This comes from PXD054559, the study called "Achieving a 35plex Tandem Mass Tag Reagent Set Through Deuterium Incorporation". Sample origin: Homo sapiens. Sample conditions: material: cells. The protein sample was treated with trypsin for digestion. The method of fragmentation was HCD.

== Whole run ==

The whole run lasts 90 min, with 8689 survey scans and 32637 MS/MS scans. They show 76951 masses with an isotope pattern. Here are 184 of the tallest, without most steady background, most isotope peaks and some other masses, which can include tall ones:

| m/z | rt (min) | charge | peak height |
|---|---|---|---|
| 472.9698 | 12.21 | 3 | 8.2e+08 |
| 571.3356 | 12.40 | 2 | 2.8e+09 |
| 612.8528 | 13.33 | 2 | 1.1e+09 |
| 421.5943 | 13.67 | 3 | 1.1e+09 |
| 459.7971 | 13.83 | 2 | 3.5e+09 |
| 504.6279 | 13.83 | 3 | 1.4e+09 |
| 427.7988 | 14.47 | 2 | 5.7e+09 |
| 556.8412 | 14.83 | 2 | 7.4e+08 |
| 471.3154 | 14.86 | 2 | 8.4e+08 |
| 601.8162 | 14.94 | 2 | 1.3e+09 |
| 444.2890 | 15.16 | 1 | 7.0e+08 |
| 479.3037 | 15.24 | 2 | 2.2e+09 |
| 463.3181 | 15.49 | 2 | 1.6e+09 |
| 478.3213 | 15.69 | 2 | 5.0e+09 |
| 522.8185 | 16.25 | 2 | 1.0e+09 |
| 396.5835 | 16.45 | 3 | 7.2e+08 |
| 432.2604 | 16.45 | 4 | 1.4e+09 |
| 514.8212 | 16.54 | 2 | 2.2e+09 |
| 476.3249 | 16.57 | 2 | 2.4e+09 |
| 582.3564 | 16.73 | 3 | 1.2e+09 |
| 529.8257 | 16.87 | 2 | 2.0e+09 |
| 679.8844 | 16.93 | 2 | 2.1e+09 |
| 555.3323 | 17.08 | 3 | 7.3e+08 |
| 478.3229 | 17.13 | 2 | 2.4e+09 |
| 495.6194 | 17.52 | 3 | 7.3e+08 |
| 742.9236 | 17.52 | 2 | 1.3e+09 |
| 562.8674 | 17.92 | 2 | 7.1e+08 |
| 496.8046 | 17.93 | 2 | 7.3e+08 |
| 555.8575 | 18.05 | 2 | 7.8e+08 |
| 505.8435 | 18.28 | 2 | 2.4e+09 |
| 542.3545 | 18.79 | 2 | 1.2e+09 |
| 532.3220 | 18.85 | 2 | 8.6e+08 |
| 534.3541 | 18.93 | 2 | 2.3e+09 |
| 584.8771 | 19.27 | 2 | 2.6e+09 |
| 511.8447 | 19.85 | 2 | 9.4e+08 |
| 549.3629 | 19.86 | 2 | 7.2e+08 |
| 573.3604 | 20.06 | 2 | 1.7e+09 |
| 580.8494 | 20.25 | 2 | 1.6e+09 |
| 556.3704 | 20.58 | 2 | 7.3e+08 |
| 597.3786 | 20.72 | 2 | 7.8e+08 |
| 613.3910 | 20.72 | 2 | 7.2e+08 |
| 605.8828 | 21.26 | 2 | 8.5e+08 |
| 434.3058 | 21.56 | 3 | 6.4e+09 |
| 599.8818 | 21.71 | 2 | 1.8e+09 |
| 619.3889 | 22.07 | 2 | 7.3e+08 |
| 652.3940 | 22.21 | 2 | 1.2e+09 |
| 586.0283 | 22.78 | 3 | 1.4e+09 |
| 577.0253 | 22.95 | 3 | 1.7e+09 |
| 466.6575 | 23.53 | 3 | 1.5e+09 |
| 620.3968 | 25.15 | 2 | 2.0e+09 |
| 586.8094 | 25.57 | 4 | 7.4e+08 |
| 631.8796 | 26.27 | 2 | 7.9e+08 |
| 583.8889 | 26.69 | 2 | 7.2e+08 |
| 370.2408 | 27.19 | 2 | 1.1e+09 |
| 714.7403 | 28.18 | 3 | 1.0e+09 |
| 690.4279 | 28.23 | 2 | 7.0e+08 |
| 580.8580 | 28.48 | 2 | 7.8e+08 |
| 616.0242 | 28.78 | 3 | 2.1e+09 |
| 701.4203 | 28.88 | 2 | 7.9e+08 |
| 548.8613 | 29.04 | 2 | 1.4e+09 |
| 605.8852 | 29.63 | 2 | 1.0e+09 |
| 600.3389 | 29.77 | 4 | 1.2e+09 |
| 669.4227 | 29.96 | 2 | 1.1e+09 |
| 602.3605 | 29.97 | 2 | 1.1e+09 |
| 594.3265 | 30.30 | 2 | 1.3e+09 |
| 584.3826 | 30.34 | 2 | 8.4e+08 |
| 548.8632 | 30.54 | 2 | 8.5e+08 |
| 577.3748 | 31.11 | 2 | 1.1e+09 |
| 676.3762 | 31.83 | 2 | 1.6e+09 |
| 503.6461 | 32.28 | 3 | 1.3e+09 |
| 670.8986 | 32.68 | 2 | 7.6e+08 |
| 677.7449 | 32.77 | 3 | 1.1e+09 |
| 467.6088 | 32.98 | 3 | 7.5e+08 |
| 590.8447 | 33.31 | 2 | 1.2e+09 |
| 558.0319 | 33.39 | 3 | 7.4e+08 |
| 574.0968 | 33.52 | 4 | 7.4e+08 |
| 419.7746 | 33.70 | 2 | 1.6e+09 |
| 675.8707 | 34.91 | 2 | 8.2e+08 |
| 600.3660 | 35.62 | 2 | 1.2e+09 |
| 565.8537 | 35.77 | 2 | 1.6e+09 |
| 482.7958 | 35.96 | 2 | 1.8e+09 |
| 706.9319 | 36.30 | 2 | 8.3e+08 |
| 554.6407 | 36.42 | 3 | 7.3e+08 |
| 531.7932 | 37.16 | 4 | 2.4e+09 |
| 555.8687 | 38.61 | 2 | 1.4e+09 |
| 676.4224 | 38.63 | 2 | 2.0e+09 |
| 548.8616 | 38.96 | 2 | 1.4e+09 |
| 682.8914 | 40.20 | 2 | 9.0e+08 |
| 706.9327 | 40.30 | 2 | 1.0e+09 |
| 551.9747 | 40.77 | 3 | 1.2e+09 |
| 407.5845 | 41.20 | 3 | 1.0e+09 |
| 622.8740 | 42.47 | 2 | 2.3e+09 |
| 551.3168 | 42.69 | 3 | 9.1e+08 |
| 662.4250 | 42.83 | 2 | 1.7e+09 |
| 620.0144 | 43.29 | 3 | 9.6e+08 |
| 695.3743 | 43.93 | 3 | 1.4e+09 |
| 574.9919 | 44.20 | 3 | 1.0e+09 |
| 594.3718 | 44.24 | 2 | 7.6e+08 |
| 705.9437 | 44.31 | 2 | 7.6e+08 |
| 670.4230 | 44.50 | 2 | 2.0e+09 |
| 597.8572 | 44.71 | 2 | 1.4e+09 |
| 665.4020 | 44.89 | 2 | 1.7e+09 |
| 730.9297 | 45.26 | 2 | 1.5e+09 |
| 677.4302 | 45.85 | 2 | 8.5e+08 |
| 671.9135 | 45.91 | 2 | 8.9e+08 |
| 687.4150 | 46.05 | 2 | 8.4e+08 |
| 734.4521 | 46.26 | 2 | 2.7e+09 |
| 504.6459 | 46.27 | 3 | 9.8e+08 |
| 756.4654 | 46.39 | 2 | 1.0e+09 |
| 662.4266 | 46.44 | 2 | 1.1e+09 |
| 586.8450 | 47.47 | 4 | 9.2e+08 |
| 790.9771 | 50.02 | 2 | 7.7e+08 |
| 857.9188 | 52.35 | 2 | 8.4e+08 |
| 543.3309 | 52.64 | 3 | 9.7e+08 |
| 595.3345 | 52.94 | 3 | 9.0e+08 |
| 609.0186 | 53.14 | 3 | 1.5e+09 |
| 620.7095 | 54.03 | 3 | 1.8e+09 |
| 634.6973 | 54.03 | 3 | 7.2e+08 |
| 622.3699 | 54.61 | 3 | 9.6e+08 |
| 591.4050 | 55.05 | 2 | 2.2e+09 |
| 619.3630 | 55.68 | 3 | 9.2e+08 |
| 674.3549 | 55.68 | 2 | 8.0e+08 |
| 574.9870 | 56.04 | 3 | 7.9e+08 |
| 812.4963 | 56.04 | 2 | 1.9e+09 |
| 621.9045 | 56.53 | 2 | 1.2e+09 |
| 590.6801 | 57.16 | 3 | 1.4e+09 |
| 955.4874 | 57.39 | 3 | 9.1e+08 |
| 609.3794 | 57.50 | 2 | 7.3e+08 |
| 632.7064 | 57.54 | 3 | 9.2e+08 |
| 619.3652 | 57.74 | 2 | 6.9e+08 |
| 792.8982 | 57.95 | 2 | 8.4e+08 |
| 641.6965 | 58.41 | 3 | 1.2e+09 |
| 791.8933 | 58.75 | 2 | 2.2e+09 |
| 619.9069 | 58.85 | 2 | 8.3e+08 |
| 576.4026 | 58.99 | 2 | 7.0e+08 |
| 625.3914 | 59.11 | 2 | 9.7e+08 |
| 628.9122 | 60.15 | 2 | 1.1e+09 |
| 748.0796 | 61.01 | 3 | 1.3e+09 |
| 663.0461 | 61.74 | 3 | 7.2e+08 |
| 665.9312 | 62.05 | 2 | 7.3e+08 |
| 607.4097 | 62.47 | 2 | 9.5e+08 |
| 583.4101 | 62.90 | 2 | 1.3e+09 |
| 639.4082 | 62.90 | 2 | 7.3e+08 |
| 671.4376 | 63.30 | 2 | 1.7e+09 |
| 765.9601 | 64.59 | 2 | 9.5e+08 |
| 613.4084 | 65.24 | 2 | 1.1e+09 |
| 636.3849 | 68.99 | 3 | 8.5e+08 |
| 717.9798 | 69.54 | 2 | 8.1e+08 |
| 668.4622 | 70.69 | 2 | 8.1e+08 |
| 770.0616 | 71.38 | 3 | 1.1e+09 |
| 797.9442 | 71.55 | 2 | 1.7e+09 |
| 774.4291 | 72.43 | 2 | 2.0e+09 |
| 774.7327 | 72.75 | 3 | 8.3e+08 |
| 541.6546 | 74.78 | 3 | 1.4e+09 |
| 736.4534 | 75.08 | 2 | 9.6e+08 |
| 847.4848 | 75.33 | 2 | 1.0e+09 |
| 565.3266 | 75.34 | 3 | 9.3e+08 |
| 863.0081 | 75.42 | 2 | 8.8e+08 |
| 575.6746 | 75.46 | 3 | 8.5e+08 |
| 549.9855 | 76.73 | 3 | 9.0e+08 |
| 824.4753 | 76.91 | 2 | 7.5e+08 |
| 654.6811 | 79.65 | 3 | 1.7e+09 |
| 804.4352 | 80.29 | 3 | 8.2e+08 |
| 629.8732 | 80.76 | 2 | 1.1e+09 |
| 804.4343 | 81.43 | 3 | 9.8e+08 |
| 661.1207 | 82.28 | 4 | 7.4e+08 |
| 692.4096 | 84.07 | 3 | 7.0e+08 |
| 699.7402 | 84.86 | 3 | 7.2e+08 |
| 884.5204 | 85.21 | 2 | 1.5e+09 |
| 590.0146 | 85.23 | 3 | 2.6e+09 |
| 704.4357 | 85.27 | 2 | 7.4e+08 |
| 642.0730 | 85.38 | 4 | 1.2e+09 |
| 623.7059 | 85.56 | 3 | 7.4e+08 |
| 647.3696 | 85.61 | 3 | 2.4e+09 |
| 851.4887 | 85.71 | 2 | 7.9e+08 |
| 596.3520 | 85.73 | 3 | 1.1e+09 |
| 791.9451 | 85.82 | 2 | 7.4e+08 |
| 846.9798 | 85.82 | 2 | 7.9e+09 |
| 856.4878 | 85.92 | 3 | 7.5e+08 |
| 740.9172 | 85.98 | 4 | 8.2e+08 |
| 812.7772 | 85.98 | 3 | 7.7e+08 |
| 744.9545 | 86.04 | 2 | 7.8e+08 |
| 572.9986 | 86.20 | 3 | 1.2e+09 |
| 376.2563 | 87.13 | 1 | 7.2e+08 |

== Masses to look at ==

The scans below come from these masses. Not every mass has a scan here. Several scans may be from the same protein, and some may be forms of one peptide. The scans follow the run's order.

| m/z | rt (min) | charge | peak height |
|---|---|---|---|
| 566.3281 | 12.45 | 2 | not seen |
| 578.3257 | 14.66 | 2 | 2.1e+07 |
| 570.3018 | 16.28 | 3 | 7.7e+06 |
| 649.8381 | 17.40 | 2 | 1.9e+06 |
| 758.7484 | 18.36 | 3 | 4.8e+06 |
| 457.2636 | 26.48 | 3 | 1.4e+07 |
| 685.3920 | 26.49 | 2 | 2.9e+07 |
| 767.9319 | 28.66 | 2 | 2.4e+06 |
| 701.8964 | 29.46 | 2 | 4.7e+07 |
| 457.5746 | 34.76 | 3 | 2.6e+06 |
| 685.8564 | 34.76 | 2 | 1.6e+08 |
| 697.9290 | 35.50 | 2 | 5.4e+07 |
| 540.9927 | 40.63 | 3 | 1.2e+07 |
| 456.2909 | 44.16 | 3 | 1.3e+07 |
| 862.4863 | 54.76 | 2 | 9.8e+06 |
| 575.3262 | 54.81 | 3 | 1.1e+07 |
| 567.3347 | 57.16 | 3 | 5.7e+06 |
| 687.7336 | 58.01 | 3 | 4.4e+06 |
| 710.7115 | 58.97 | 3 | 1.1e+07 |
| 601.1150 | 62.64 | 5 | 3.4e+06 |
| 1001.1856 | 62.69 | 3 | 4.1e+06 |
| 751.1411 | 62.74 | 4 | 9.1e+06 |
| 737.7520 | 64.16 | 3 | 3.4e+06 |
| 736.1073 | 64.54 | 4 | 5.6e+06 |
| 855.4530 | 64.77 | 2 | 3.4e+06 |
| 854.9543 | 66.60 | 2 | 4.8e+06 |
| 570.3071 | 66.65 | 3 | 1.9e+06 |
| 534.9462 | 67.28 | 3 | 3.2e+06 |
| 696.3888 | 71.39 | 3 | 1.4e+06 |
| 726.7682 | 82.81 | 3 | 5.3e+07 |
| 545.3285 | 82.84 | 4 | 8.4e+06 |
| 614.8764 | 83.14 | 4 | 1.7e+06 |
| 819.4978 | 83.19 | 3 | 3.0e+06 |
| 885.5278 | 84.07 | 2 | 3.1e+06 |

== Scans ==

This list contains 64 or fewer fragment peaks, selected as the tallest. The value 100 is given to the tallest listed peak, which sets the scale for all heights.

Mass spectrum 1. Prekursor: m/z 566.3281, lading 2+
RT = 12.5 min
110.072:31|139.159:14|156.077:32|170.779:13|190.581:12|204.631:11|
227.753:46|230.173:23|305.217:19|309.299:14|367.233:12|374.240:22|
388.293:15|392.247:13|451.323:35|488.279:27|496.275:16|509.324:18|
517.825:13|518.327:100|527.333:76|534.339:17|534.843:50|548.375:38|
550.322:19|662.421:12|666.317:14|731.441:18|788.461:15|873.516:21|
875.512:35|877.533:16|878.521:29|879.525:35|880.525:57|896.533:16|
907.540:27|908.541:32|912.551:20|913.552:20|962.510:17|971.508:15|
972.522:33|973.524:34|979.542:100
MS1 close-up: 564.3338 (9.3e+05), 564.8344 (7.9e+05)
Shortlist: none found

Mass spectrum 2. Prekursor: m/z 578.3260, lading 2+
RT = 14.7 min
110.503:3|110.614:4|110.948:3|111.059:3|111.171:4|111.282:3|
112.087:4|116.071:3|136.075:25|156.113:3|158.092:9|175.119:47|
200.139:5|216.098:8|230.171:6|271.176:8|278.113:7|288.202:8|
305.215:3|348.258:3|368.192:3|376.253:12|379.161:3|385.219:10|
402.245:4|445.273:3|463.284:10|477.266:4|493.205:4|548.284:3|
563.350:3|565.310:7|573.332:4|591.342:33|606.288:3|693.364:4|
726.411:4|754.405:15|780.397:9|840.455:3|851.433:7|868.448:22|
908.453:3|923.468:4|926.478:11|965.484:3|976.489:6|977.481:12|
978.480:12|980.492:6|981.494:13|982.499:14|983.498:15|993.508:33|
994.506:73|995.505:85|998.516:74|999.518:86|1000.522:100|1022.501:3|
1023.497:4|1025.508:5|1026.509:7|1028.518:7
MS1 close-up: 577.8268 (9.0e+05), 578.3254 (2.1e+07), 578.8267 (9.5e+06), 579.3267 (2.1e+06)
Shortlist:
- (tmtpro)-ASQYNIR [0.99]
From: NEDD8-activating enzyme E1 catalytic subunit (UBA3, Q8TBC4)
Peak labels:
- immonium R-NH3, 112.09
- immonium Y, 136.08
- y1-NH3, 158.09
- y1, 175.12
- y2-NH3, 271.18
- y2, 288.20
- intact tag, 305.22
- a1, 348.26
- b1, 376.25
- int SQY, 379.16
- y3-NH3, 385.22
- y3, 402.25
- b2-H2O, 445.27
- b2, 463.28
- int SQYN, 493.21
- y4-NH3, 548.28
- a3, 563.35
- y4, 565.31
- b3-H2O, 573.33
- b3, 591.34
- y5, 693.36
- a4, 726.41
- b4, 754.41
- y6, 780.40
- a5, 840.46
- b5, 868.45

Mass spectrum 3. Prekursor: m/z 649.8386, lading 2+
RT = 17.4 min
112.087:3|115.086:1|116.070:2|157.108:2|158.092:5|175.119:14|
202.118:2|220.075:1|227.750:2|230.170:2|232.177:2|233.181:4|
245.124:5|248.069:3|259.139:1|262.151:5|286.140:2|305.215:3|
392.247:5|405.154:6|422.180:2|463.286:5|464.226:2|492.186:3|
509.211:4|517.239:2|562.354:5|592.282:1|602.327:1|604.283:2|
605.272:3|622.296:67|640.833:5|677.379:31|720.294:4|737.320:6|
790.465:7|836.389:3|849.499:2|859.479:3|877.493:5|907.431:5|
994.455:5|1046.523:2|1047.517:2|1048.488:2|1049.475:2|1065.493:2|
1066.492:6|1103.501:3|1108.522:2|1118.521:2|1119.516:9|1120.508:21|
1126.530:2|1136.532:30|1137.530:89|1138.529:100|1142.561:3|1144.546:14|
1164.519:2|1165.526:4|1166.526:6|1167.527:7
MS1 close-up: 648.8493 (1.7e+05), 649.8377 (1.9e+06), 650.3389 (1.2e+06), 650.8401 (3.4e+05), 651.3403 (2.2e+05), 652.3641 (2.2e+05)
Shortlist:
- (tmtpro)-SAVDLSC(cam)SR [0.99]
From: Plakophilin-3 (PKP3, Q9Y446)
Peak labels:
- immonium R-NH3, 112.09
- y1-H2O, 157.11
- y1-NH3, 158.09
- y1, 175.12
- y2-NH3, 245.12
- y2, 262.15
- int AVD, 286.14
- intact tag, 305.22
- b1, 392.25
- y3-NH3, 405.15
- y3, 422.18
- b2, 463.29
- y4-NH3, 492.19
- y4, 509.21
- b3, 562.35
- y5-H2O, 604.28
- y5-NH3, 605.27
- y5, 622.30
- prec-H2O 2+, 640.83
- b4, 677.38
- y6-NH3, 720.29
- y6, 737.32
- b5, 790.47
- y7, 836.39
- a6, 849.50
- b6-H2O, 859.48
- b6, 877.49
- y8, 907.43

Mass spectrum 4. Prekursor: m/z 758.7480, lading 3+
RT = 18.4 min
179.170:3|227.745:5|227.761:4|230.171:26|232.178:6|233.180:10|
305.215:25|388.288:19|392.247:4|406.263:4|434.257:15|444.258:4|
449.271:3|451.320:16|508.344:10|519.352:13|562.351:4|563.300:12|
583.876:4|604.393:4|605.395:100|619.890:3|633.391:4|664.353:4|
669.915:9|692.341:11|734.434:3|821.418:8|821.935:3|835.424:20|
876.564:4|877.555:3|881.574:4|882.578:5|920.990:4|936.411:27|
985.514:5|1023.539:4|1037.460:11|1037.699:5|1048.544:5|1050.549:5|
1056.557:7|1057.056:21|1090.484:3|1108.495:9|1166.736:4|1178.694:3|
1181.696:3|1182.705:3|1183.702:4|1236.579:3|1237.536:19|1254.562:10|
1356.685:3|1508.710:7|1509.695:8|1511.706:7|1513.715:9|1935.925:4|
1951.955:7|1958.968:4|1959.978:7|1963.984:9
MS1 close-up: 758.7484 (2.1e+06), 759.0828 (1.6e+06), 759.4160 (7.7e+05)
Shortlist:
- (tmtpro)-EEEEDTAEK(tmtpro)PGK(tmtpro) [0.99]
From: Mediator of DNA damage checkpoint protein 1 (MDC1, Q14676)
Peak labels:
- intact tag, 305.22
- a1, 406.26
- b1, 434.26
- y1, 451.32
- y2, 508.34
- y4 2+, 519.35
- int EK(tmtpro), 562.35
- b2, 563.30
- y5 2+, 583.88
- y3, 605.40
- int AEK(tmtpro), 633.39
- a3, 664.35
- y7 2+, 669.92
- b3, 692.34
- int TAEK(tmtpro), 734.43
- b9 2+, 835.42
- y11 2+, 920.99
- b5, 936.41
- b6, 1037.46
- y4, 1037.70
- b7-H2O, 1090.48
- b7, 1108.50
- y5, 1166.74
- b8, 1237.54

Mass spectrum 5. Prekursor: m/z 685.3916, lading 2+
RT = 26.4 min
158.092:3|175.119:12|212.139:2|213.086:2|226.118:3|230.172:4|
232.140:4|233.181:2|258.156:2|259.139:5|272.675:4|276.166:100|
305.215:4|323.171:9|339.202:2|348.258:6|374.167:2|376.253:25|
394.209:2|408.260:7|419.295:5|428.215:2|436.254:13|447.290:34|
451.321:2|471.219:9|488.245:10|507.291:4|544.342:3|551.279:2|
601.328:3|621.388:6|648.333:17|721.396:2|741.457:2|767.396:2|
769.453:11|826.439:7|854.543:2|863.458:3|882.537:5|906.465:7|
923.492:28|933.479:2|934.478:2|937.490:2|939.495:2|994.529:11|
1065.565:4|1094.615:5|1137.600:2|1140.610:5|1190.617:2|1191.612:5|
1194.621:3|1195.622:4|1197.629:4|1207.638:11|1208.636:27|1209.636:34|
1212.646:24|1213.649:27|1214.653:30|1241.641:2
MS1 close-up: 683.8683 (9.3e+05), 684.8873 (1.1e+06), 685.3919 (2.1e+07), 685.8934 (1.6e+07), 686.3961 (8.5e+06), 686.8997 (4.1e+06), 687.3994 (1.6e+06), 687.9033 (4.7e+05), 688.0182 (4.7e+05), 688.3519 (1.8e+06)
Shortlist:
- (tmtpro)-AAPPQIPDTR [0.99]
From: Chromatin modification-related protein MEAF6 (MEAF6, Q9HAF1)
Peak labels:
- y1-NH3, 158.09
- y1, 175.12
- int PD, 213.09
- int PQ, 226.12
- y2-H2O, 258.16
- y2-NH3, 259.14
- y2, 276.17
- intact tag, 305.22
- int PPQ, 323.17
- int PQI, 339.20
- a1, 348.26
- y3-NH3, 374.17
- b1, 376.25
- int APPQ, 394.21
- a2, 419.30
- int PPQI, 436.25
- b2, 447.29
- y4-NH3, 471.22
- y4, 488.25
- b3, 544.34
- int PQIPD, 551.28
- y5, 601.33
- int PPQIPD, 648.33
- a5, 741.46
- b5, 769.45
- y7, 826.44
- a6, 854.54
- b6, 882.54
- y8-NH3, 906.47
- y8, 923.49
- y9, 994.53
- b8, 1094.62

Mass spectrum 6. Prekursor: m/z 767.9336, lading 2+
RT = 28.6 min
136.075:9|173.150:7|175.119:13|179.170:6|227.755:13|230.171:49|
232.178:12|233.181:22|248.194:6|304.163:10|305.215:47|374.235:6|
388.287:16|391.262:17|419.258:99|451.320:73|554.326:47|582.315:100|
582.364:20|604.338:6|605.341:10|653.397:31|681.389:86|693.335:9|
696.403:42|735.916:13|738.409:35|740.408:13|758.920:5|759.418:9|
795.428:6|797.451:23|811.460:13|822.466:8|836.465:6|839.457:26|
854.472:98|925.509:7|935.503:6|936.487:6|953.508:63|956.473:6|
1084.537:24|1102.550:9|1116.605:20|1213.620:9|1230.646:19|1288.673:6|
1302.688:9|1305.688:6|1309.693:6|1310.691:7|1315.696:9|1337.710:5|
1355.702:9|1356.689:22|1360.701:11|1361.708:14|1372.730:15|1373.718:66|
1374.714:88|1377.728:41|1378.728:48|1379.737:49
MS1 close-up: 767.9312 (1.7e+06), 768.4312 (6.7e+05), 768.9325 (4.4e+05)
Shortlist:
- (tmtpro)-NYVGTNMK(tmtpro) [0.99]
From: Golgi-specific brefeldin A-resistance guanine nucleotide exchange factor 1 (GBF1, Q92538)
Peak labels:
- immonium Y, 136.08
- intact tag, 305.22
- a1, 391.26
- b1, 419.26
- y1, 451.32
- a2, 554.33
- b2, 582.32
- y2, 582.36
- a3, 653.40
- b3, 681.39
- y3, 696.40
- b4, 738.41
- prec-H2O 2+, 758.92
- prec-NH3 2+, 759.42
- y4, 797.45
- a5, 811.46
- y5-H2O, 836.47
- b5, 839.46
- y5, 854.47
- a6, 925.51
- b6, 953.51
- b7, 1084.54
- y7, 1116.61

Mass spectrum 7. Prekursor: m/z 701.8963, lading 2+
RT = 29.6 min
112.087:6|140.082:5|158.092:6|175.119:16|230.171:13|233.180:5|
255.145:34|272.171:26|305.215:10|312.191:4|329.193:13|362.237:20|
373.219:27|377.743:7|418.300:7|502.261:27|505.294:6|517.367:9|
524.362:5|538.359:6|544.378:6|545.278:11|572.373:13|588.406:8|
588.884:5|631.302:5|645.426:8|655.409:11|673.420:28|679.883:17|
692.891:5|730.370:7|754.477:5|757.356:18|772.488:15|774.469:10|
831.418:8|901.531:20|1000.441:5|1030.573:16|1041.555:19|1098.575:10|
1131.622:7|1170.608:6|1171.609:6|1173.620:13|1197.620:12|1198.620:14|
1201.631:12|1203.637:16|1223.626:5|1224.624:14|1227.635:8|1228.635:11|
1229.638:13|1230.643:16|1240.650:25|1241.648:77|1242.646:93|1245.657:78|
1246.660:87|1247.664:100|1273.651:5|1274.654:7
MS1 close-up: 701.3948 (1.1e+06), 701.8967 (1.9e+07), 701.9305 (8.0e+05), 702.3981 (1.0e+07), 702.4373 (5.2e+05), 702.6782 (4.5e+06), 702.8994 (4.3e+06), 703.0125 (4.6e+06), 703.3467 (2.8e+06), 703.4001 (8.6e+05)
Shortlist:
- (tmtpro)-GPLTVEETPR [0.99]
From: Mediator of DNA damage checkpoint protein 1 (MDC1, Q14676)
Peak labels:
- immonium R-NH3, 112.09
- y1-NH3, 158.09
- y1, 175.12
- y2-NH3, 255.15
- y2, 272.17
- intact tag, 305.22
- int PLT, 312.19
- b1, 362.24
- y3, 373.22
- y4, 502.26
- a3, 544.38
- b3, 572.37
- y5, 631.30
- a4, 645.43
- b4-H2O, 655.41
- b4, 673.42
- prec-H2O 2+, 692.89
- y6, 730.37
- b5-H2O, 754.48
- b5, 772.49
- y7, 831.42
- b6, 901.53
- b7, 1030.57
- y9, 1041.56
- b8, 1131.62

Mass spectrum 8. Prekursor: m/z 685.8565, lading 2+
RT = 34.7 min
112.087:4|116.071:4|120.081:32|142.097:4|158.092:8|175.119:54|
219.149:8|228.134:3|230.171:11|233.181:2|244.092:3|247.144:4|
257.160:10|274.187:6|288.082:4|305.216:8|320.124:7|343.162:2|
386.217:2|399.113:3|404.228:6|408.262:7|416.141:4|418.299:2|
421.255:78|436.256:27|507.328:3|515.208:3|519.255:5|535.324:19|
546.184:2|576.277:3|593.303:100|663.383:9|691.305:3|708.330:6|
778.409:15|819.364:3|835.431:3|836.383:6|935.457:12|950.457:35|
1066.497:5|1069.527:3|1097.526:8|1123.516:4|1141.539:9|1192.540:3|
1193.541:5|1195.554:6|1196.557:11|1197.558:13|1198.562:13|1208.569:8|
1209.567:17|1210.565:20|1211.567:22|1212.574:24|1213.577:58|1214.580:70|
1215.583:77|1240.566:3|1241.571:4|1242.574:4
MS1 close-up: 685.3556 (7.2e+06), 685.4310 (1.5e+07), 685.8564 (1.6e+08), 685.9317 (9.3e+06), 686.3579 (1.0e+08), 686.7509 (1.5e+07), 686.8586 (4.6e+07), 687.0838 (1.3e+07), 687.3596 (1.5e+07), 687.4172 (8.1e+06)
Shortlist:
- (tmtpro)-MVQDGDFVR [0.99]
From: Peptidyl-prolyl cis-trans isomerase FKBP10 (FKBP10, Q96AY3)
Peak labels:
- immonium R-NH3, 112.09
- immonium F, 120.08
- y1-NH3, 158.09
- y1, 175.12
- int FV-CO, 219.15
- int VQ, 228.13
- int QD, 244.09
- int FV, 247.14
- y2-NH3, 257.16
- y2, 274.19
- int DGD, 288.08
- intact tag, 305.22
- int GDF, 320.12
- int VQD, 343.16
- y3-NH3, 404.23
- a1, 408.26
- int QDGD, 416.14
- y3, 421.26
- b1, 436.26
- a2, 507.33
- y4-NH3, 519.26
- b2, 535.32
- y5-NH3, 576.28
- y5, 593.30
- b3, 663.38
- y6-NH3, 691.31
- y6, 708.33
- b4, 778.41
- y7-NH3, 819.36
- b5, 835.43
- y7, 836.38
- y8, 935.46
- b6, 950.46
- a7, 1069.53
- b7, 1097.53

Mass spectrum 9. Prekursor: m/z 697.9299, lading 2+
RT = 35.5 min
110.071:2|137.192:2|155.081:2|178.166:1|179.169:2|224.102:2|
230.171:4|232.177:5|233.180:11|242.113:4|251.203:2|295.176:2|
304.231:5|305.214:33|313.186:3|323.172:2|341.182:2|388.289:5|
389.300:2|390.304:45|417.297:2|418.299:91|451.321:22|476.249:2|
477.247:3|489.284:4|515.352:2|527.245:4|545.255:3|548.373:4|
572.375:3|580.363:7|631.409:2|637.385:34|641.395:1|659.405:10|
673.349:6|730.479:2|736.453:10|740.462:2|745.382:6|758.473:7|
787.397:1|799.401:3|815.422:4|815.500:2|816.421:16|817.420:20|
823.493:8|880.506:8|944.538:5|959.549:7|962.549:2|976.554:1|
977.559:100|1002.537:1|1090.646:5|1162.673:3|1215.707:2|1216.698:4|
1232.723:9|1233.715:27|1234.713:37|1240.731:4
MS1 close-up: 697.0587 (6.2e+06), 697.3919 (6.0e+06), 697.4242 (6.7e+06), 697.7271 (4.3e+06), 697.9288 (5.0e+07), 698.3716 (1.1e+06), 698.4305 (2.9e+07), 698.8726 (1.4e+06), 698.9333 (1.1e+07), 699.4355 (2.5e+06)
Shortlist:
- (tmtpro)-LPGSVGEK(tmtpro) [0.99]
From: Plakophilin-3 (PKP3, Q9Y446)
Peak labels:
- int PG, 155.08
- int PGS-H2O, 224.10
- int PGS, 242.11
- intact tag, 305.21
- int PGSV, 341.18
- a1, 390.30
- b1, 418.30
- y1, 451.32
- y7 2+, 489.28
- b2, 515.35
- int PGSVGE, 527.25
- b3, 572.38
- y2, 580.36
- a4, 631.41
- y3, 637.39
- b4-H2O, 641.40
- b4, 659.41
- a5, 730.48
- y4, 736.45
- b5-H2O, 740.46
- b5, 758.47
- b6, 815.50
- y5, 823.49
- y6, 880.51
- b7, 944.54
- y7-H2O, 959.55
- y7, 977.56

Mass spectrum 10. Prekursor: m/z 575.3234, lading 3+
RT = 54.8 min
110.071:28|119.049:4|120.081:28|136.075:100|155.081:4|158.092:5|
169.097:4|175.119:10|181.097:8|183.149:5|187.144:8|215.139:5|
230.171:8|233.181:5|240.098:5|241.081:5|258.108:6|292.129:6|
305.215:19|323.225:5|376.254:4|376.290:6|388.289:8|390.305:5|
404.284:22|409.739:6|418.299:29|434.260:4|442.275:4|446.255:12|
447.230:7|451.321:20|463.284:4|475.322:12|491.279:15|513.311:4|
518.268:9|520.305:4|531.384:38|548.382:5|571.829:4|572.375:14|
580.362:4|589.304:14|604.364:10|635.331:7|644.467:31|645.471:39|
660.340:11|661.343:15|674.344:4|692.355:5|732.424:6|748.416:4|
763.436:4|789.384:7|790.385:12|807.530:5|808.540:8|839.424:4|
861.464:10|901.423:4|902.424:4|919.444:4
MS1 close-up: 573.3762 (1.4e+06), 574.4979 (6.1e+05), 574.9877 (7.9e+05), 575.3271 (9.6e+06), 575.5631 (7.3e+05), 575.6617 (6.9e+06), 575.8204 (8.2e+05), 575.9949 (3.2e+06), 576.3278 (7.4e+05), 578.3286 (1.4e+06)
Shortlist:
- (tmtpro)-LILYQEAAATNGR [0.90]
From: Nucleoporin NDC1 (NDC1, Q9BTX1)
Peak labels:
- immonium Y, 136.08
- y1-NH3, 158.09
- y1, 175.12
- intact tag, 305.22
- a1, 390.31
- b1, 418.30
- y4, 447.23
- y5, 518.27
- b2, 531.38
- y6, 589.30
- b3, 644.47
- y7, 660.34
- y8, 789.38
- b4, 807.53

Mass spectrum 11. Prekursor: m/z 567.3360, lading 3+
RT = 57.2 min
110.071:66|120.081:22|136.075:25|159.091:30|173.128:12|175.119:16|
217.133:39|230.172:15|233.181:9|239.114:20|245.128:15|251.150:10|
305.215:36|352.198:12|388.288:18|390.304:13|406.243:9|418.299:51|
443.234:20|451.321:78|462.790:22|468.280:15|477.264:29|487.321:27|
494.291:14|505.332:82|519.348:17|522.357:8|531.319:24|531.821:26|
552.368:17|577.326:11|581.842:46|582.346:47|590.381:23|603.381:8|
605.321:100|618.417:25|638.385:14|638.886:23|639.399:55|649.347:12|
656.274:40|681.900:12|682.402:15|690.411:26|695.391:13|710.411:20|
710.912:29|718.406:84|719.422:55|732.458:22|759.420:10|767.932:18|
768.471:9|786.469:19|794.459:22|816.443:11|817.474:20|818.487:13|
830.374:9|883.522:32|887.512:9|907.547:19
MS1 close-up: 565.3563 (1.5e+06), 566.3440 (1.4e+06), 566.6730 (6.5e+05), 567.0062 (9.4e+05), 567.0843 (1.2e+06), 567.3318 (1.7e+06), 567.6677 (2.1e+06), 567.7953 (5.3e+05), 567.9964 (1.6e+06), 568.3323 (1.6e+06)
Shortlist:
- (tmtpro)-GDQLVPFSTK(tmtpro) [0.99]
From: Transmembrane protein 43 (TMEM43, Q9BTV4)
Peak labels:
- immonium F, 120.08
- intact tag, 305.22
- y1, 451.32
- b2, 477.26
- y2, 552.37
- a3, 577.33
- b3, 605.32
- y3, 639.40
- a4, 690.41
- b4, 718.41
- y4, 786.47
- b5, 817.47
- y5, 883.52

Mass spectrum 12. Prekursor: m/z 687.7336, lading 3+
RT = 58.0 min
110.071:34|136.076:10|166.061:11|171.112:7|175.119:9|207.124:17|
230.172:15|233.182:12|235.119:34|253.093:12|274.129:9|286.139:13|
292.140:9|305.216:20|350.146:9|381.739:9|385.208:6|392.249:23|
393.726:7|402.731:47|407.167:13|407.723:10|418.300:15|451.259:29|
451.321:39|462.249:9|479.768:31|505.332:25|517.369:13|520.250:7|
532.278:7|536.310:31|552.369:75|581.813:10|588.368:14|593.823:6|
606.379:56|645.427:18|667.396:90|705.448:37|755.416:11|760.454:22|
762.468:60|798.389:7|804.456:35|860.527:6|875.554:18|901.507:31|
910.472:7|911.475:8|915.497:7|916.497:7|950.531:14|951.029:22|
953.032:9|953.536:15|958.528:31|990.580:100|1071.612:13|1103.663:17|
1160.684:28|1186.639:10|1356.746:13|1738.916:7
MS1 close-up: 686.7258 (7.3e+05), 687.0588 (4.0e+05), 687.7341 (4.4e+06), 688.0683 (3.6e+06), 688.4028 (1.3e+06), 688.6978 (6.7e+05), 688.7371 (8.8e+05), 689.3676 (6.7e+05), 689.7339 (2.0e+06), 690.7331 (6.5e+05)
Shortlist:
- (tmtpro)-SLTVGLDLGPHDTK(tmtpro) [0.99]
From: Golgi-specific brefeldin A-resistance guanine nucleotide exchange factor 1 (GBF1, Q92538)
Peak labels:
- immonium H, 110.07
- int GL, 171.11
- int PH-CO, 207.12
- int PH, 235.12
- int HD, 253.09
- int GLD, 286.14
- int GPH, 292.14
- intact tag, 305.22
- int PHD, 350.15
- int VGLD, 385.21
- b1, 392.25
- y4-H2O 2+, 393.73
- y4 2+, 402.73
- int GPHD, 407.17
- y5 2+, 451.26
- y1, 451.32
- y6 2+, 479.77
- b2, 505.33
- y7 2+, 536.31
- y2, 552.37
- b3-H2O, 588.37
- y8 2+, 593.82
- b3, 606.38
- y3, 667.40
- b4, 705.45
- b12 2+, 755.42
- b5, 762.47
- y4, 804.46
- b6, 875.55
- y5, 901.51
- y6, 958.53
- b7, 990.58
- y7, 1071.61
- b8, 1103.66
- b9, 1160.68
- y8, 1186.64
- y10, 1356.75

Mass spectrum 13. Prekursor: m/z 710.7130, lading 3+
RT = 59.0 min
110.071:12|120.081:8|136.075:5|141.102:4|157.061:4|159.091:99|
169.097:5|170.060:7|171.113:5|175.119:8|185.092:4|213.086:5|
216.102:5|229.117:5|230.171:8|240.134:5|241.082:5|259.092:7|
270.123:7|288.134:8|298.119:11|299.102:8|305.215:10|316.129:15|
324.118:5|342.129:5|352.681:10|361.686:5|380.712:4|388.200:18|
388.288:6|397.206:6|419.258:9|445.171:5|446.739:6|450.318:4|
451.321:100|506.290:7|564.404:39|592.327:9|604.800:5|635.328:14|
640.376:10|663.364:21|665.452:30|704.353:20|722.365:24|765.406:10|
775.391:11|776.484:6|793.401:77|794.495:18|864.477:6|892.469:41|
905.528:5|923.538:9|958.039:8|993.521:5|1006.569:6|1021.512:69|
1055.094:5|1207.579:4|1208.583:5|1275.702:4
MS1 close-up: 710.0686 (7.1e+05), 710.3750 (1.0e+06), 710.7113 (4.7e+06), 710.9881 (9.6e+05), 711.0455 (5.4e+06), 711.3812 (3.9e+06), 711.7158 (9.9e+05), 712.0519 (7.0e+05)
Shortlist:
- (tmtpro)-NSESAVEWEETLK(tmtpro) [0.99]
From: Transmembrane protein 242 (TMEM242, Q9NWH2)
Peak labels:
- immonium W, 159.09
- int AV, 171.11
- int VE, 229.12
- int EE-H2O, 241.08
- int EE, 259.09
- int EW-CO, 288.13
- int EW-H2O, 298.12
- intact tag, 305.22
- int EW, 316.13
- b1, 419.26
- int EWE, 445.17
- y1, 451.32
- b2, 506.29
- y2, 564.40
- b3, 635.33
- y3, 665.45
- b4-H2O, 704.35
- b4, 722.37
- a5, 765.41
- b5-H2O, 775.39
- y4-H2O, 776.48
- b5, 793.40
- y4, 794.50
- a6, 864.48
- b6, 892.47
- y5-H2O, 905.53
- y5, 923.54
- a7, 993.52
- b7, 1021.51
Probable co-eluting peptide: (tmtpro)-ESAAPAAAPTAEAPPPSVVTRPEPQALPSPAIR, charge 5, m/z 710.99; its peaks: y1 175.12, b3 592.33, y6 640.38, b4 663.36, y12 1275.70

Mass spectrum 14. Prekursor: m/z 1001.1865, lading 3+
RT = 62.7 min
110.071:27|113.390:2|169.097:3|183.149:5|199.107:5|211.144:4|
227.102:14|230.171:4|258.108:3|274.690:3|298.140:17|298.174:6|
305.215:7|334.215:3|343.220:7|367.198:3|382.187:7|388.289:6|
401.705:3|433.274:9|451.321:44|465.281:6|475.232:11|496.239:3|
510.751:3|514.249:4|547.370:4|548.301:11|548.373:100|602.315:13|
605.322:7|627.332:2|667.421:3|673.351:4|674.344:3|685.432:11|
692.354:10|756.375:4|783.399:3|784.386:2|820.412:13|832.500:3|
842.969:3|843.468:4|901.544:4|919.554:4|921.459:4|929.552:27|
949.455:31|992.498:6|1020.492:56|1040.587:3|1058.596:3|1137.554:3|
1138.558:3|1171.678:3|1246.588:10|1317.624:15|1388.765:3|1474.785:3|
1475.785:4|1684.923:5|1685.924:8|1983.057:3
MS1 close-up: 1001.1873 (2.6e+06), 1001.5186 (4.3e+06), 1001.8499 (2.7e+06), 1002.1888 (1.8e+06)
Shortlist:
- (tmtpro)-QDGSQEAPEAPLSSELEPFHPK(tmtpro) [0.99]
From: Mediator of DNA damage checkpoint protein 1 (MDC1, Q14676)
Peak labels:
- immonium H, 110.07
- int AP, 169.10
- int PL-CO, 183.15
- int PE-CO, 199.11
- int PL, 211.14
- int PE, 227.10
- int QE, 258.11
- y2 2+, 274.69
- int EAP, 298.14
- int PLS, 298.17
- intact tag, 305.22
- y3 2+, 343.22
- int PFH, 382.19
- b1, 433.27
- y1, 451.32
- y5 2+, 465.28
- int PLSSE, 514.25
- b2, 548.30
- y2, 548.37
- b3, 605.32
- int PLSSEL, 627.33
- y3-H2O, 667.42
- b4-H2O, 674.34
- y3, 685.43
- b4, 692.35
- b5, 820.41
- y4, 832.50
- y12 2+, 842.97
- y12 2+ iso1, 843.47
- a6, 921.46
- y5, 929.55
- b6, 949.46
- a7, 992.50
- b7, 1020.49
- y6-H2O, 1040.59
- y6, 1058.60
- y7, 1171.68
- b9, 1246.59
- b10, 1317.62
- y10, 1474.79
- y10 iso1, 1475.79
- y12, 1684.92
- y12 iso1, 1685.92

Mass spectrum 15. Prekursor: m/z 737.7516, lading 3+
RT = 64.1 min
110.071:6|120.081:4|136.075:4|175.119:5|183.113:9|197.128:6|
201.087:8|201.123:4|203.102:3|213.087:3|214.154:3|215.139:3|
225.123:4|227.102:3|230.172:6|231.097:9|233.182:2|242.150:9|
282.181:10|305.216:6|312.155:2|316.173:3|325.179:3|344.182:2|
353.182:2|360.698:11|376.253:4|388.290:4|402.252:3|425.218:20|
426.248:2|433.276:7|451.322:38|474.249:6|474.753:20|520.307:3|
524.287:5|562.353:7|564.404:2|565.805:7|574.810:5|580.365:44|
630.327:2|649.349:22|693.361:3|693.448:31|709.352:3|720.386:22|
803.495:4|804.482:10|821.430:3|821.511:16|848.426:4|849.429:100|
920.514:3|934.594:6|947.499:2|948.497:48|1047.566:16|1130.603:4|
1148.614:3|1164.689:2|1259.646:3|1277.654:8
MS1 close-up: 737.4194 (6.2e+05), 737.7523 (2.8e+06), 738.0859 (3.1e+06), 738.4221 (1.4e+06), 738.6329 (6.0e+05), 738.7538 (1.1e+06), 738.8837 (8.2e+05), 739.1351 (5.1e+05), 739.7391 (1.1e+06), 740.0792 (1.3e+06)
Shortlist:
- (tmtpro)-QSEAEVVTEIQLEK(tmtpro) [0.99]
From: Mediator of DNA damage checkpoint protein 1 (MDC1, Q14676)
Peak labels:
- int VT-H2O, 183.11
- int EA, 201.09
- int VT, 201.12
- int TE-CO, 203.10
- int TE-H2O, 213.09
- int IQ-CO, 214.15
- int TE, 231.10
- int IQ, 242.15
- intact tag, 305.22
- int TEI, 344.18
- y4-H2O 2+, 402.25
- b1, 433.28
- y1, 451.32
- b2, 520.31
- y2-H2O, 562.35
- y2, 580.37
- b3, 649.35
- y3, 693.45
- b4, 720.39
- y4-H2O, 803.50
- y4-NH3, 804.48
- a5, 821.43
- y4, 821.51
- b5, 849.43
- y5, 934.59
- b6, 948.50
- b7, 1047.57
- b8-H2O, 1130.60
- b8, 1148.61
- y7, 1164.69
- b9-H2O, 1259.65
- b9, 1277.65

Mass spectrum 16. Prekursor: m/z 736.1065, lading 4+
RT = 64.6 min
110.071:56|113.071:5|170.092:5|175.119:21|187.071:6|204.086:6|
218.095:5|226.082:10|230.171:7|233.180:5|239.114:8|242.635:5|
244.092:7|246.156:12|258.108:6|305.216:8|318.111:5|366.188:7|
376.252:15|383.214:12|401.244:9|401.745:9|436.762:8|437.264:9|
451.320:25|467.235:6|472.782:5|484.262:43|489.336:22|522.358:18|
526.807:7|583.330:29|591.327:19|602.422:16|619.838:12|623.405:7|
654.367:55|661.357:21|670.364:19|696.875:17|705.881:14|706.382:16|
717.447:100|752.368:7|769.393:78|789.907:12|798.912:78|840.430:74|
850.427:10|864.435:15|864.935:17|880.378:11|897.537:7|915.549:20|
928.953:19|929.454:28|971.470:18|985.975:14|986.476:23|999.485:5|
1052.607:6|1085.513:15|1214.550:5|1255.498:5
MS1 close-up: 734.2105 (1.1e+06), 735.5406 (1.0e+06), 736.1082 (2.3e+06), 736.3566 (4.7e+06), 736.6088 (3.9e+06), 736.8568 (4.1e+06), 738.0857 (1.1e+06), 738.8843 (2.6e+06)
Shortlist:
- (tmtpro)-ALIDPTHEGTAEGMENMADAVTHAR [0.99]
From: Golgi-specific brefeldin A-resistance guanine nucleotide exchange factor 1 (GBF1, Q92538)
Peak labels:
- immonium H, 110.07
- y1, 175.12
- int EG, 187.07
- int EN-H2O, 226.08
- int TH, 239.11
- y4 2+, 242.64
- int EN, 244.09
- y2, 246.16
- int AEG, 258.11
- intact tag, 305.22
- int EGM, 318.11
- y3-NH3, 366.19
- b1, 376.25
- y3, 383.21
- y4-NH3, 467.24
- y4, 484.26
- b2, 489.34
- b7 2+, 526.81
- y5, 583.33
- b8 2+, 591.33
- b3, 602.42
- b9 2+, 619.84
- y6, 654.37
- b10-H2O 2+, 661.36
- b10 2+, 670.36
- b11-H2O 2+, 696.88
- b11 2+, 705.88
- b11 2+ iso1, 706.38
- b4, 717.45
- y7-NH3, 752.37
- y7, 769.39
- b13-H2O 2+, 789.91
- b13 2+, 798.91
- y8, 840.43
- b14 2+, 864.44
- b14 2+ iso1, 864.94
- b6-H2O, 897.54
- b6, 915.55
- b15 2+, 928.95
- b15 2+ iso1, 929.45
- y9, 971.47
- b16 2+, 985.98
- b16 2+ iso1, 986.48
- b7, 1052.61
- y10, 1085.51
- y11, 1214.55

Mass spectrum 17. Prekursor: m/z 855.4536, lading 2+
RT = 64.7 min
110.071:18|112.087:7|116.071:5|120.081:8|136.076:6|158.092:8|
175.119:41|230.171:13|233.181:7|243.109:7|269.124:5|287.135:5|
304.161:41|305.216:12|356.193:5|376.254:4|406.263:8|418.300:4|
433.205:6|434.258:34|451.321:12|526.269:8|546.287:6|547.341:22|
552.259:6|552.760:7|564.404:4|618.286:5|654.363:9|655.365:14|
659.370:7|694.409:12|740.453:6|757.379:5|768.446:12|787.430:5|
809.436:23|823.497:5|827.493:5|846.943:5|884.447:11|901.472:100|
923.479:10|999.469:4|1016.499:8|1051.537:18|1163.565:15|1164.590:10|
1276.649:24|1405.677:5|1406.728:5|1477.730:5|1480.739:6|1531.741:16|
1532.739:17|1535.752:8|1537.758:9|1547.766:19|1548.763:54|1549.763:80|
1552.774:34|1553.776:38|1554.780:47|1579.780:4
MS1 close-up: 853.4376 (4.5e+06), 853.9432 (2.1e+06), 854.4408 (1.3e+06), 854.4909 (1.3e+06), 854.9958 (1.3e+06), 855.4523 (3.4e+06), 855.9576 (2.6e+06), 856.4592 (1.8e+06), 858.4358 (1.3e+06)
Shortlist:
- (tmtpro)-EIFDNQLLEER [0.99]
From: PWWP domain-containing DNA repair factor 3A (PWWP3A, Q2TAK8)
Peak labels:
- immonium R-NH3, 112.09
- immonium F, 120.08
- y1-NH3, 158.09
- y1, 175.12
- int NQ, 243.11
- y2-NH3, 287.14
- y2, 304.16
- intact tag, 305.22
- int NQL, 356.19
- a1, 406.26
- y3, 433.21
- b1, 434.26
- y4, 546.29
- b2, 547.34
- y5, 659.37
- b3, 694.41
- y6, 787.43
- b4, 809.44
- prec-NH3 2+, 846.94
- y7-NH3, 884.45
- y7, 901.47
- b5, 923.48
- y8-NH3, 999.47
- y8, 1016.50
- b6, 1051.54
- y9, 1163.57
- y10, 1276.65

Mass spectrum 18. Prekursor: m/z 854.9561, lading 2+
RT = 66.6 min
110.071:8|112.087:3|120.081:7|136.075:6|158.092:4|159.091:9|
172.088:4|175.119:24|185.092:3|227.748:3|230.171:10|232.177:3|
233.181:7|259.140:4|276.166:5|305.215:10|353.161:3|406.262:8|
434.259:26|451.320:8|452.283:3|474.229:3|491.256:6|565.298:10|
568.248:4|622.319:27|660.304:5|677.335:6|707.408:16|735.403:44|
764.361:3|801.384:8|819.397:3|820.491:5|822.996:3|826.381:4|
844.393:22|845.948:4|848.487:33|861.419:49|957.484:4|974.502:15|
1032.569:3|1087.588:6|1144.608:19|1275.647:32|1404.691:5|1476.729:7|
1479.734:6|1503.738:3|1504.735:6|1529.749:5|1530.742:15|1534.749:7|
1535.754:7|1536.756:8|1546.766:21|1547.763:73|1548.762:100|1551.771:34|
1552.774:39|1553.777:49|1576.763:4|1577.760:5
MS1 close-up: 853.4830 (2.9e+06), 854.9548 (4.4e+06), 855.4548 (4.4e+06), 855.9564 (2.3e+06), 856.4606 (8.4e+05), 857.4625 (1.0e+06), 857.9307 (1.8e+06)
Shortlist:
- (tmtpro)-EMGIIPSWGGTTR [0.99]
From: Ethylmalonyl-CoA decarboxylase (ECHDC1, Q9NTX5)
Peak labels:
- immonium R-NH3, 112.09
- y1-NH3, 158.09
- immonium W, 159.09
- y1, 175.12
- int PS, 185.09
- y2-NH3, 259.14
- y2, 276.17
- intact tag, 305.22
- a1, 406.26
- b1, 434.26
- y5-NH3, 474.23
- y5, 491.26
- b2, 565.30
- b3, 622.32
- y6-NH3, 660.30
- y6, 677.34
- a4, 707.41
- b4, 735.40
- y7, 764.36
- a5, 820.49
- y8-NH3, 844.39
- prec-H2O 2+, 845.95
- b5, 848.49
- y8, 861.42
- y9-NH3, 957.48
- y9, 974.50
- b7, 1032.57
- y10, 1087.59
- y11, 1144.61

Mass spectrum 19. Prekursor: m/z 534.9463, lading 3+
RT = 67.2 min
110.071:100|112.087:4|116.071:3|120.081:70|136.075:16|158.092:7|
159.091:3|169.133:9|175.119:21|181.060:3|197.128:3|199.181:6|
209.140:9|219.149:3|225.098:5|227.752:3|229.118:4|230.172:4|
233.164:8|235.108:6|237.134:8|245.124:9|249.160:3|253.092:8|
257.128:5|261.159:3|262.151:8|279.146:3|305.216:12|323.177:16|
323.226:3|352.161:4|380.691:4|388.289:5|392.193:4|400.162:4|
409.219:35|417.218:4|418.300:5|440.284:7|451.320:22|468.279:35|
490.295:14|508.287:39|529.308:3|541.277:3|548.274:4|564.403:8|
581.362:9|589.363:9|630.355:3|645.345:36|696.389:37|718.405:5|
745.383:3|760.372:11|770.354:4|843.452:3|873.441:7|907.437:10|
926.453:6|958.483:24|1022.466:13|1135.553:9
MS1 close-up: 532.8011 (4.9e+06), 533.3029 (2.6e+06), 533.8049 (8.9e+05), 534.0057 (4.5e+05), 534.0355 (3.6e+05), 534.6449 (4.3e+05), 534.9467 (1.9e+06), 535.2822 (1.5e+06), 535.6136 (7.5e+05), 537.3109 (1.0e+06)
Shortlist:
- (tmtpro)-YIDFDHVFSR [0.99]
From: Protein cramped-like (CRAMP1, Q96RY5)
Peak labels:
- immonium H, 110.07
- immonium R-NH3, 112.09
- immonium F, 120.08
- immonium Y, 136.08
- y1-NH3, 158.09
- y1, 175.12
- int HV-CO, 209.14
- int DH-CO, 225.10
- int ID, 229.12
- int FS, 235.11
- int HV, 237.13
- y2-NH3, 245.12
- int DH, 253.09
- y2, 262.15
- intact tag, 305.22
- y5 2+, 323.18
- int DHV, 352.16
- y6 2+, 380.69
- y3-NH3, 392.19
- int FDH, 400.16
- y3, 409.22
- a1, 440.28
- b1, 468.28
- y4, 508.29
- b6 2+, 548.27
- b2, 581.36
- y5, 645.35
- b3, 696.39
- y6, 760.37
- b4, 843.45
- y7, 907.44
- b5, 958.48
- y8, 1022.47
- y9, 1135.55

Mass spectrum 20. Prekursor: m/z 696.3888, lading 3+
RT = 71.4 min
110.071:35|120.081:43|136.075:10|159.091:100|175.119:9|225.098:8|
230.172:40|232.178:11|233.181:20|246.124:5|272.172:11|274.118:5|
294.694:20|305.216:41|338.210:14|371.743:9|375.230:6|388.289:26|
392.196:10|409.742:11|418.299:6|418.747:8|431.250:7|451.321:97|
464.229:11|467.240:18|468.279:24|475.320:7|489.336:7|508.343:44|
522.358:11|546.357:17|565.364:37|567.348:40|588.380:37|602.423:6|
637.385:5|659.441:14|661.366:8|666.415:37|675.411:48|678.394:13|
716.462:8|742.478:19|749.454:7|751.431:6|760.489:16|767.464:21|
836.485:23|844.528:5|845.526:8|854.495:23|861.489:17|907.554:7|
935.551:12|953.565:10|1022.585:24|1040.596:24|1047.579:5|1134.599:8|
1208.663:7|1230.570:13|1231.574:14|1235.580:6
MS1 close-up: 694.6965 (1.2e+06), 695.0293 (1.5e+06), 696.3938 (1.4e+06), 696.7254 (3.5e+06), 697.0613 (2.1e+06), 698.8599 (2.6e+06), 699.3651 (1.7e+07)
Shortlist:
- (tmtpro)-YVVTSVSWWSHK(tmtpro) [0.99]
From: Eukaryotic translation initiation factor 3 subunit B (EIF3B, P55884)
Peak labels:
- immonium H, 110.07
- immonium Y, 136.08
- immonium W, 159.09
- int SH, 225.10
- int SW-CO, 246.12
- int SW, 274.12
- y2 2+, 294.69
- intact tag, 305.22
- y3 2+, 338.21
- y4 2+, 431.25
- y1, 451.32
- b1, 468.28
- b2, 567.35
- y2, 588.38
- b3, 666.42
- y3, 675.41
- b4-H2O, 749.45
- b4, 767.46
- b5-H2O, 836.49
- b5, 854.50
- y4, 861.49
- b6-H2O, 935.55
- b6, 953.57
- b7-H2O, 1022.59
- b7, 1040.60
- y5, 1047.58
- y6, 1134.60
- b8-H2O, 1208.66

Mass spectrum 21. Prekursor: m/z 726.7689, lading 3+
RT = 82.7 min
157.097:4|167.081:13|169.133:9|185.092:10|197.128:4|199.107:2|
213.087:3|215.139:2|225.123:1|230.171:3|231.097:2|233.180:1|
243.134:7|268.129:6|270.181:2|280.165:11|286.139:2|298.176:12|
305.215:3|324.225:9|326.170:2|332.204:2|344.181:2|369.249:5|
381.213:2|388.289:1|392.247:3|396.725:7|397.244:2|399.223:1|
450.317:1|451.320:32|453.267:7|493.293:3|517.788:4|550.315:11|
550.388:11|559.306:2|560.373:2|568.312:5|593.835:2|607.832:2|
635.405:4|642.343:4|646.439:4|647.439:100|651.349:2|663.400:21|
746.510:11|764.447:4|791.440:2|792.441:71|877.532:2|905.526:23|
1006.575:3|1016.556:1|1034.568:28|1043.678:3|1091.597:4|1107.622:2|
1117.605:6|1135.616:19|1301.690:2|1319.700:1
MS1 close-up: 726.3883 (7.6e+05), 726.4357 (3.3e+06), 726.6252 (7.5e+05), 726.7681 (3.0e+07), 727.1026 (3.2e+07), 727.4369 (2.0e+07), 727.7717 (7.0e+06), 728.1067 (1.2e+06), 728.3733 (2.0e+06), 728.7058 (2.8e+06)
Shortlist:
- (tmtpro)-STGLELETPSLVPVK(tmtpro) [0.99]
From: Serine/threonine-protein phosphatase 1 regulatory subunit 10 (PPP1R10, Q96QC0)
Peak labels:
- int PS-CO, 157.10
- int PS-H2O, 167.08
- int VP-CO, 169.13
- int PS, 185.09
- int VP, 197.13
- int TP, 199.11
- int ET-H2O, 213.09
- int LE-CO, 215.14
- int LE-H2O, 225.12
- int ET, 231.10
- int LE, 243.13
- int TPS-H2O, 268.13
- int PSL-H2O, 280.17
- int TPS, 286.14
- int PSL, 298.18
- intact tag, 305.22
- y3 2+, 324.23
- int LET-H2O, 326.17
- int LET, 344.18
- b1, 392.25
- int PSLV, 397.24
- int TPSL, 399.22
- y1, 451.32
- b2, 493.29
- b3, 550.32
- y2, 550.39
- a4, 635.41
- y3, 647.44
- b4, 663.40
- y4, 746.51
- a5, 764.45
- b5, 792.44
- a6, 877.53
- b6, 905.53
- a7, 1006.58
- b7-H2O, 1016.56
- b7, 1034.57
- y7, 1043.68
- a8, 1107.62
- b8-H2O, 1117.61
- b8, 1135.62
- b10-H2O, 1301.69
- b10, 1319.70

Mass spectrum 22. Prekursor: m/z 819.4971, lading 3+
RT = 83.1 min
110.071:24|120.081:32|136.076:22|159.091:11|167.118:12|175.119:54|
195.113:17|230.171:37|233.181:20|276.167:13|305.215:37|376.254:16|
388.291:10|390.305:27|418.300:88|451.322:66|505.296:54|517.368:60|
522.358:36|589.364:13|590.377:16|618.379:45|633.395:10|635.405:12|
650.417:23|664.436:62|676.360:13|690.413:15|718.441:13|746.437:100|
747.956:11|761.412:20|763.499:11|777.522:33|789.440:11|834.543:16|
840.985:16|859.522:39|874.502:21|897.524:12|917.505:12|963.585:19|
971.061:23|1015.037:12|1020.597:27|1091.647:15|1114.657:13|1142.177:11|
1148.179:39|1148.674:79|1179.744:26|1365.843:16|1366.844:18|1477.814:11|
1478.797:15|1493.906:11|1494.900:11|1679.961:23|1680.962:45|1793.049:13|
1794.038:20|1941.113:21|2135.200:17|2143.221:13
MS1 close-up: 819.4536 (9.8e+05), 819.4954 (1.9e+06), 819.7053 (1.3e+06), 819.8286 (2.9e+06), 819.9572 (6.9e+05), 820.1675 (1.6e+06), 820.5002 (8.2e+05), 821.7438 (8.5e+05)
Shortlist:
- (tmtpro)-LVFLGEQSVGK(tmtpro)TSLITR [0.99]
From: Ras-related protein Rab-6A (RAB6A, P20340) (or a close relative)
Peak labels:
- immonium F, 120.08
- y1, 175.12
- y2, 276.17
- intact tag, 305.22
- a1, 390.31
- b1, 418.30
- b2, 517.37
- y5, 589.36
- y8 2+, 590.38
- b3, 664.44
- y6, 690.41
- b4, 777.52
- b5, 834.54
- b6, 963.59
- b7, 1091.65
- y8, 1179.74
- y10, 1365.84
- y10 iso1, 1366.84
- y11, 1493.91
- y11 iso1, 1494.90
- y13, 1679.96
- y13 iso1, 1680.96
- y14, 1793.05
- y14 iso1, 1794.04

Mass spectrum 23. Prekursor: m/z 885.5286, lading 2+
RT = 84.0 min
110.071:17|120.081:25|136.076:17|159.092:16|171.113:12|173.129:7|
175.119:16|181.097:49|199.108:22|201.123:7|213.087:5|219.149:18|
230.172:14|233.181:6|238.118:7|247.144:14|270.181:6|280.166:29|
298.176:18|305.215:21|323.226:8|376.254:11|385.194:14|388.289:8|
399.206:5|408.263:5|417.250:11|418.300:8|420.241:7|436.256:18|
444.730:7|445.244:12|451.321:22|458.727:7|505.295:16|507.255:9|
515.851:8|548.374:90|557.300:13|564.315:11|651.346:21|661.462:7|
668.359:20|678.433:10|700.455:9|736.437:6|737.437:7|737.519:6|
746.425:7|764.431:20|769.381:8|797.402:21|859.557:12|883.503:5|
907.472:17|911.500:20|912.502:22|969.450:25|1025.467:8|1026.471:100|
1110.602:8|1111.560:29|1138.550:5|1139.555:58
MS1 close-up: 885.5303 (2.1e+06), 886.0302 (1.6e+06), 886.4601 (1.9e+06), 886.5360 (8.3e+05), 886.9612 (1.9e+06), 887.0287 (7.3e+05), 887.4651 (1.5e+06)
Shortlist:
- (tmtpro)-MQSIFPTIPK(tmtpro) [0.99]
From: Transmembrane protein 242 (TMEM242, Q9NWH2)
Peak labels:
- immonium F, 120.08
- intact tag, 305.22
- a1, 408.26
- b1, 436.26
- int SIFP, 445.24
- y1, 451.32
- y2, 548.37
- b2, 564.32
- b3, 651.35
- y3, 661.46
- a4, 736.44
- b4-H2O, 746.43
- b4, 764.43
- y5, 859.56
- a5, 883.50
- b5, 911.50
- b5 iso1, 912.50

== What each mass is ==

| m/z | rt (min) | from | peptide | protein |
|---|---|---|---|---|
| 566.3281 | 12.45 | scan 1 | unlabelled | - |
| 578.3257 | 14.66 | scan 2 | (tmtpro)-ASQYNIR | UBA3 |
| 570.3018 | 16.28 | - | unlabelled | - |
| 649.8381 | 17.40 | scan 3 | (tmtpro)-SAVDLSC(cam)SR | PKP3 |
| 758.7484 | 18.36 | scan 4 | (tmtpro)-EEEEDTAEK(tmtpro)PGK(tmtpro) | MDC1 |
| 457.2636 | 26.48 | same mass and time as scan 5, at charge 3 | (tmtpro)-AAPPQIPDTR | MEAF6 |
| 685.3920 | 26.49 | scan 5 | (tmtpro)-AAPPQIPDTR | MEAF6 |
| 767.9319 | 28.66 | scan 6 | (tmtpro)-NYVGTNMK(tmtpro) | GBF1 |
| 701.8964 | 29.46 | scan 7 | (tmtpro)-GPLTVEETPR | MDC1 |
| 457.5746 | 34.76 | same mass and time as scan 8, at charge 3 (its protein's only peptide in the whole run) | (tmtpro)-MVQDGDFVR | FKBP10 (rests on one peptide) |
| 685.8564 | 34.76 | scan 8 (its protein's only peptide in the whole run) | (tmtpro)-MVQDGDFVR | FKBP10 (rests on one peptide) |
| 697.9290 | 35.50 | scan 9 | (tmtpro)-LPGSVGEK(tmtpro) | PKP3 |
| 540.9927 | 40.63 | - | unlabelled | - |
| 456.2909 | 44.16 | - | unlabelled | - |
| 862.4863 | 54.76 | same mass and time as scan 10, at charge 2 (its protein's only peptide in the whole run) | (tmtpro)-LILYQEAAATNGR | NDC1 (rests on one peptide) |
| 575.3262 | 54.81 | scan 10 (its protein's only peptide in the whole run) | (tmtpro)-LILYQEAAATNGR | NDC1 (rests on one peptide) |
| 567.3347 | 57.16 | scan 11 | (tmtpro)-GDQLVPFSTK(tmtpro) | TMEM43 |
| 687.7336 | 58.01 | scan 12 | (tmtpro)-SLTVGLDLGPHDTK(tmtpro) | GBF1 |
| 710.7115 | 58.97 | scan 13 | (tmtpro)-NSESAVEWEETLK(tmtpro) | TMEM242 |
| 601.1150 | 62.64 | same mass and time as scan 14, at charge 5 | (tmtpro)-QDGSQEAPEAPLSSELEPFHPK(tmtpro) | MDC1 |
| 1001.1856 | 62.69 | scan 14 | (tmtpro)-QDGSQEAPEAPLSSELEPFHPK(tmtpro) | MDC1 |
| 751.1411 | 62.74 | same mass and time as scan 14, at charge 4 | (tmtpro)-QDGSQEAPEAPLSSELEPFHPK(tmtpro) | MDC1 |
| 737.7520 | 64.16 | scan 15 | (tmtpro)-QSEAEVVTEIQLEK(tmtpro) | MDC1 |
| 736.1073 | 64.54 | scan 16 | (tmtpro)-ALIDPTHEGTAEGMENMADAVTHAR | GBF1 |
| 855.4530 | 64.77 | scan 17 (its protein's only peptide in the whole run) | (tmtpro)-EIFDNQLLEER | PWWP3A (rests on one peptide) |
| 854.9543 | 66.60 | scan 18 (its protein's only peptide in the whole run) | (tmtpro)-EMGIIPSWGGTTR | ECHDC1 (rests on one peptide) |
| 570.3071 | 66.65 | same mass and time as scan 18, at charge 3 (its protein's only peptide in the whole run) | (tmtpro)-EMGIIPSWGGTTR | ECHDC1 (rests on one peptide) |
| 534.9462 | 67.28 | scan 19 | (tmtpro)-YIDFDHVFSR | CRAMP1 |
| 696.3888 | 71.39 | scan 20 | (tmtpro)-YVVTSVSWWSHK(tmtpro) | EIF3B |
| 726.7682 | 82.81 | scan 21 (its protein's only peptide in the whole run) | (tmtpro)-STGLELETPSLVPVK(tmtpro) | PPP1R10 (rests on one peptide) |
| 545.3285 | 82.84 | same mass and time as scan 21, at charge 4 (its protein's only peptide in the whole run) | (tmtpro)-STGLELETPSLVPVK(tmtpro) | PPP1R10 (rests on one peptide) |
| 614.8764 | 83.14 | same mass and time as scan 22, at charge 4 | (tmtpro)-LVFLGEQSVGK(tmtpro)TSLITR | RAB6A (or a close relative) |
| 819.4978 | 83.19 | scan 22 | (tmtpro)-LVFLGEQSVGK(tmtpro)TSLITR | RAB6A (or a close relative) |
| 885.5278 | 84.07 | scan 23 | (tmtpro)-MQSIFPTIPK(tmtpro) | TMEM242 |

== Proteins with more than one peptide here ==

- Scans 3 and 9: 2 peptides of Plakophilin-3 (PKP3, Q9Y446). These scans cover residues 123-131 and 704-711 of its 797 residues.
- Scans 4, 7, 14 and 15: 4 peptides of Mediator of DNA damage checkpoint protein 1 (MDC1, Q14676). These scans cover residues 143-152, 247-260, 1083-1104 and 1841-1852 of its 2089 residues.
- Scans 6, 12 and 16: 3 peptides of Golgi-specific brefeldin A-resistance guanine nucleotide exchange factor 1 (GBF1, Q92538). These scans cover residues 96-120, 205-212 and 1375-1388 of its 1860 residues.
- Scans 13 and 23: 2 peptides of Transmembrane protein 242 (TMEM242, Q9NWH2). These scans cover residues 117-139 of its 141 residues.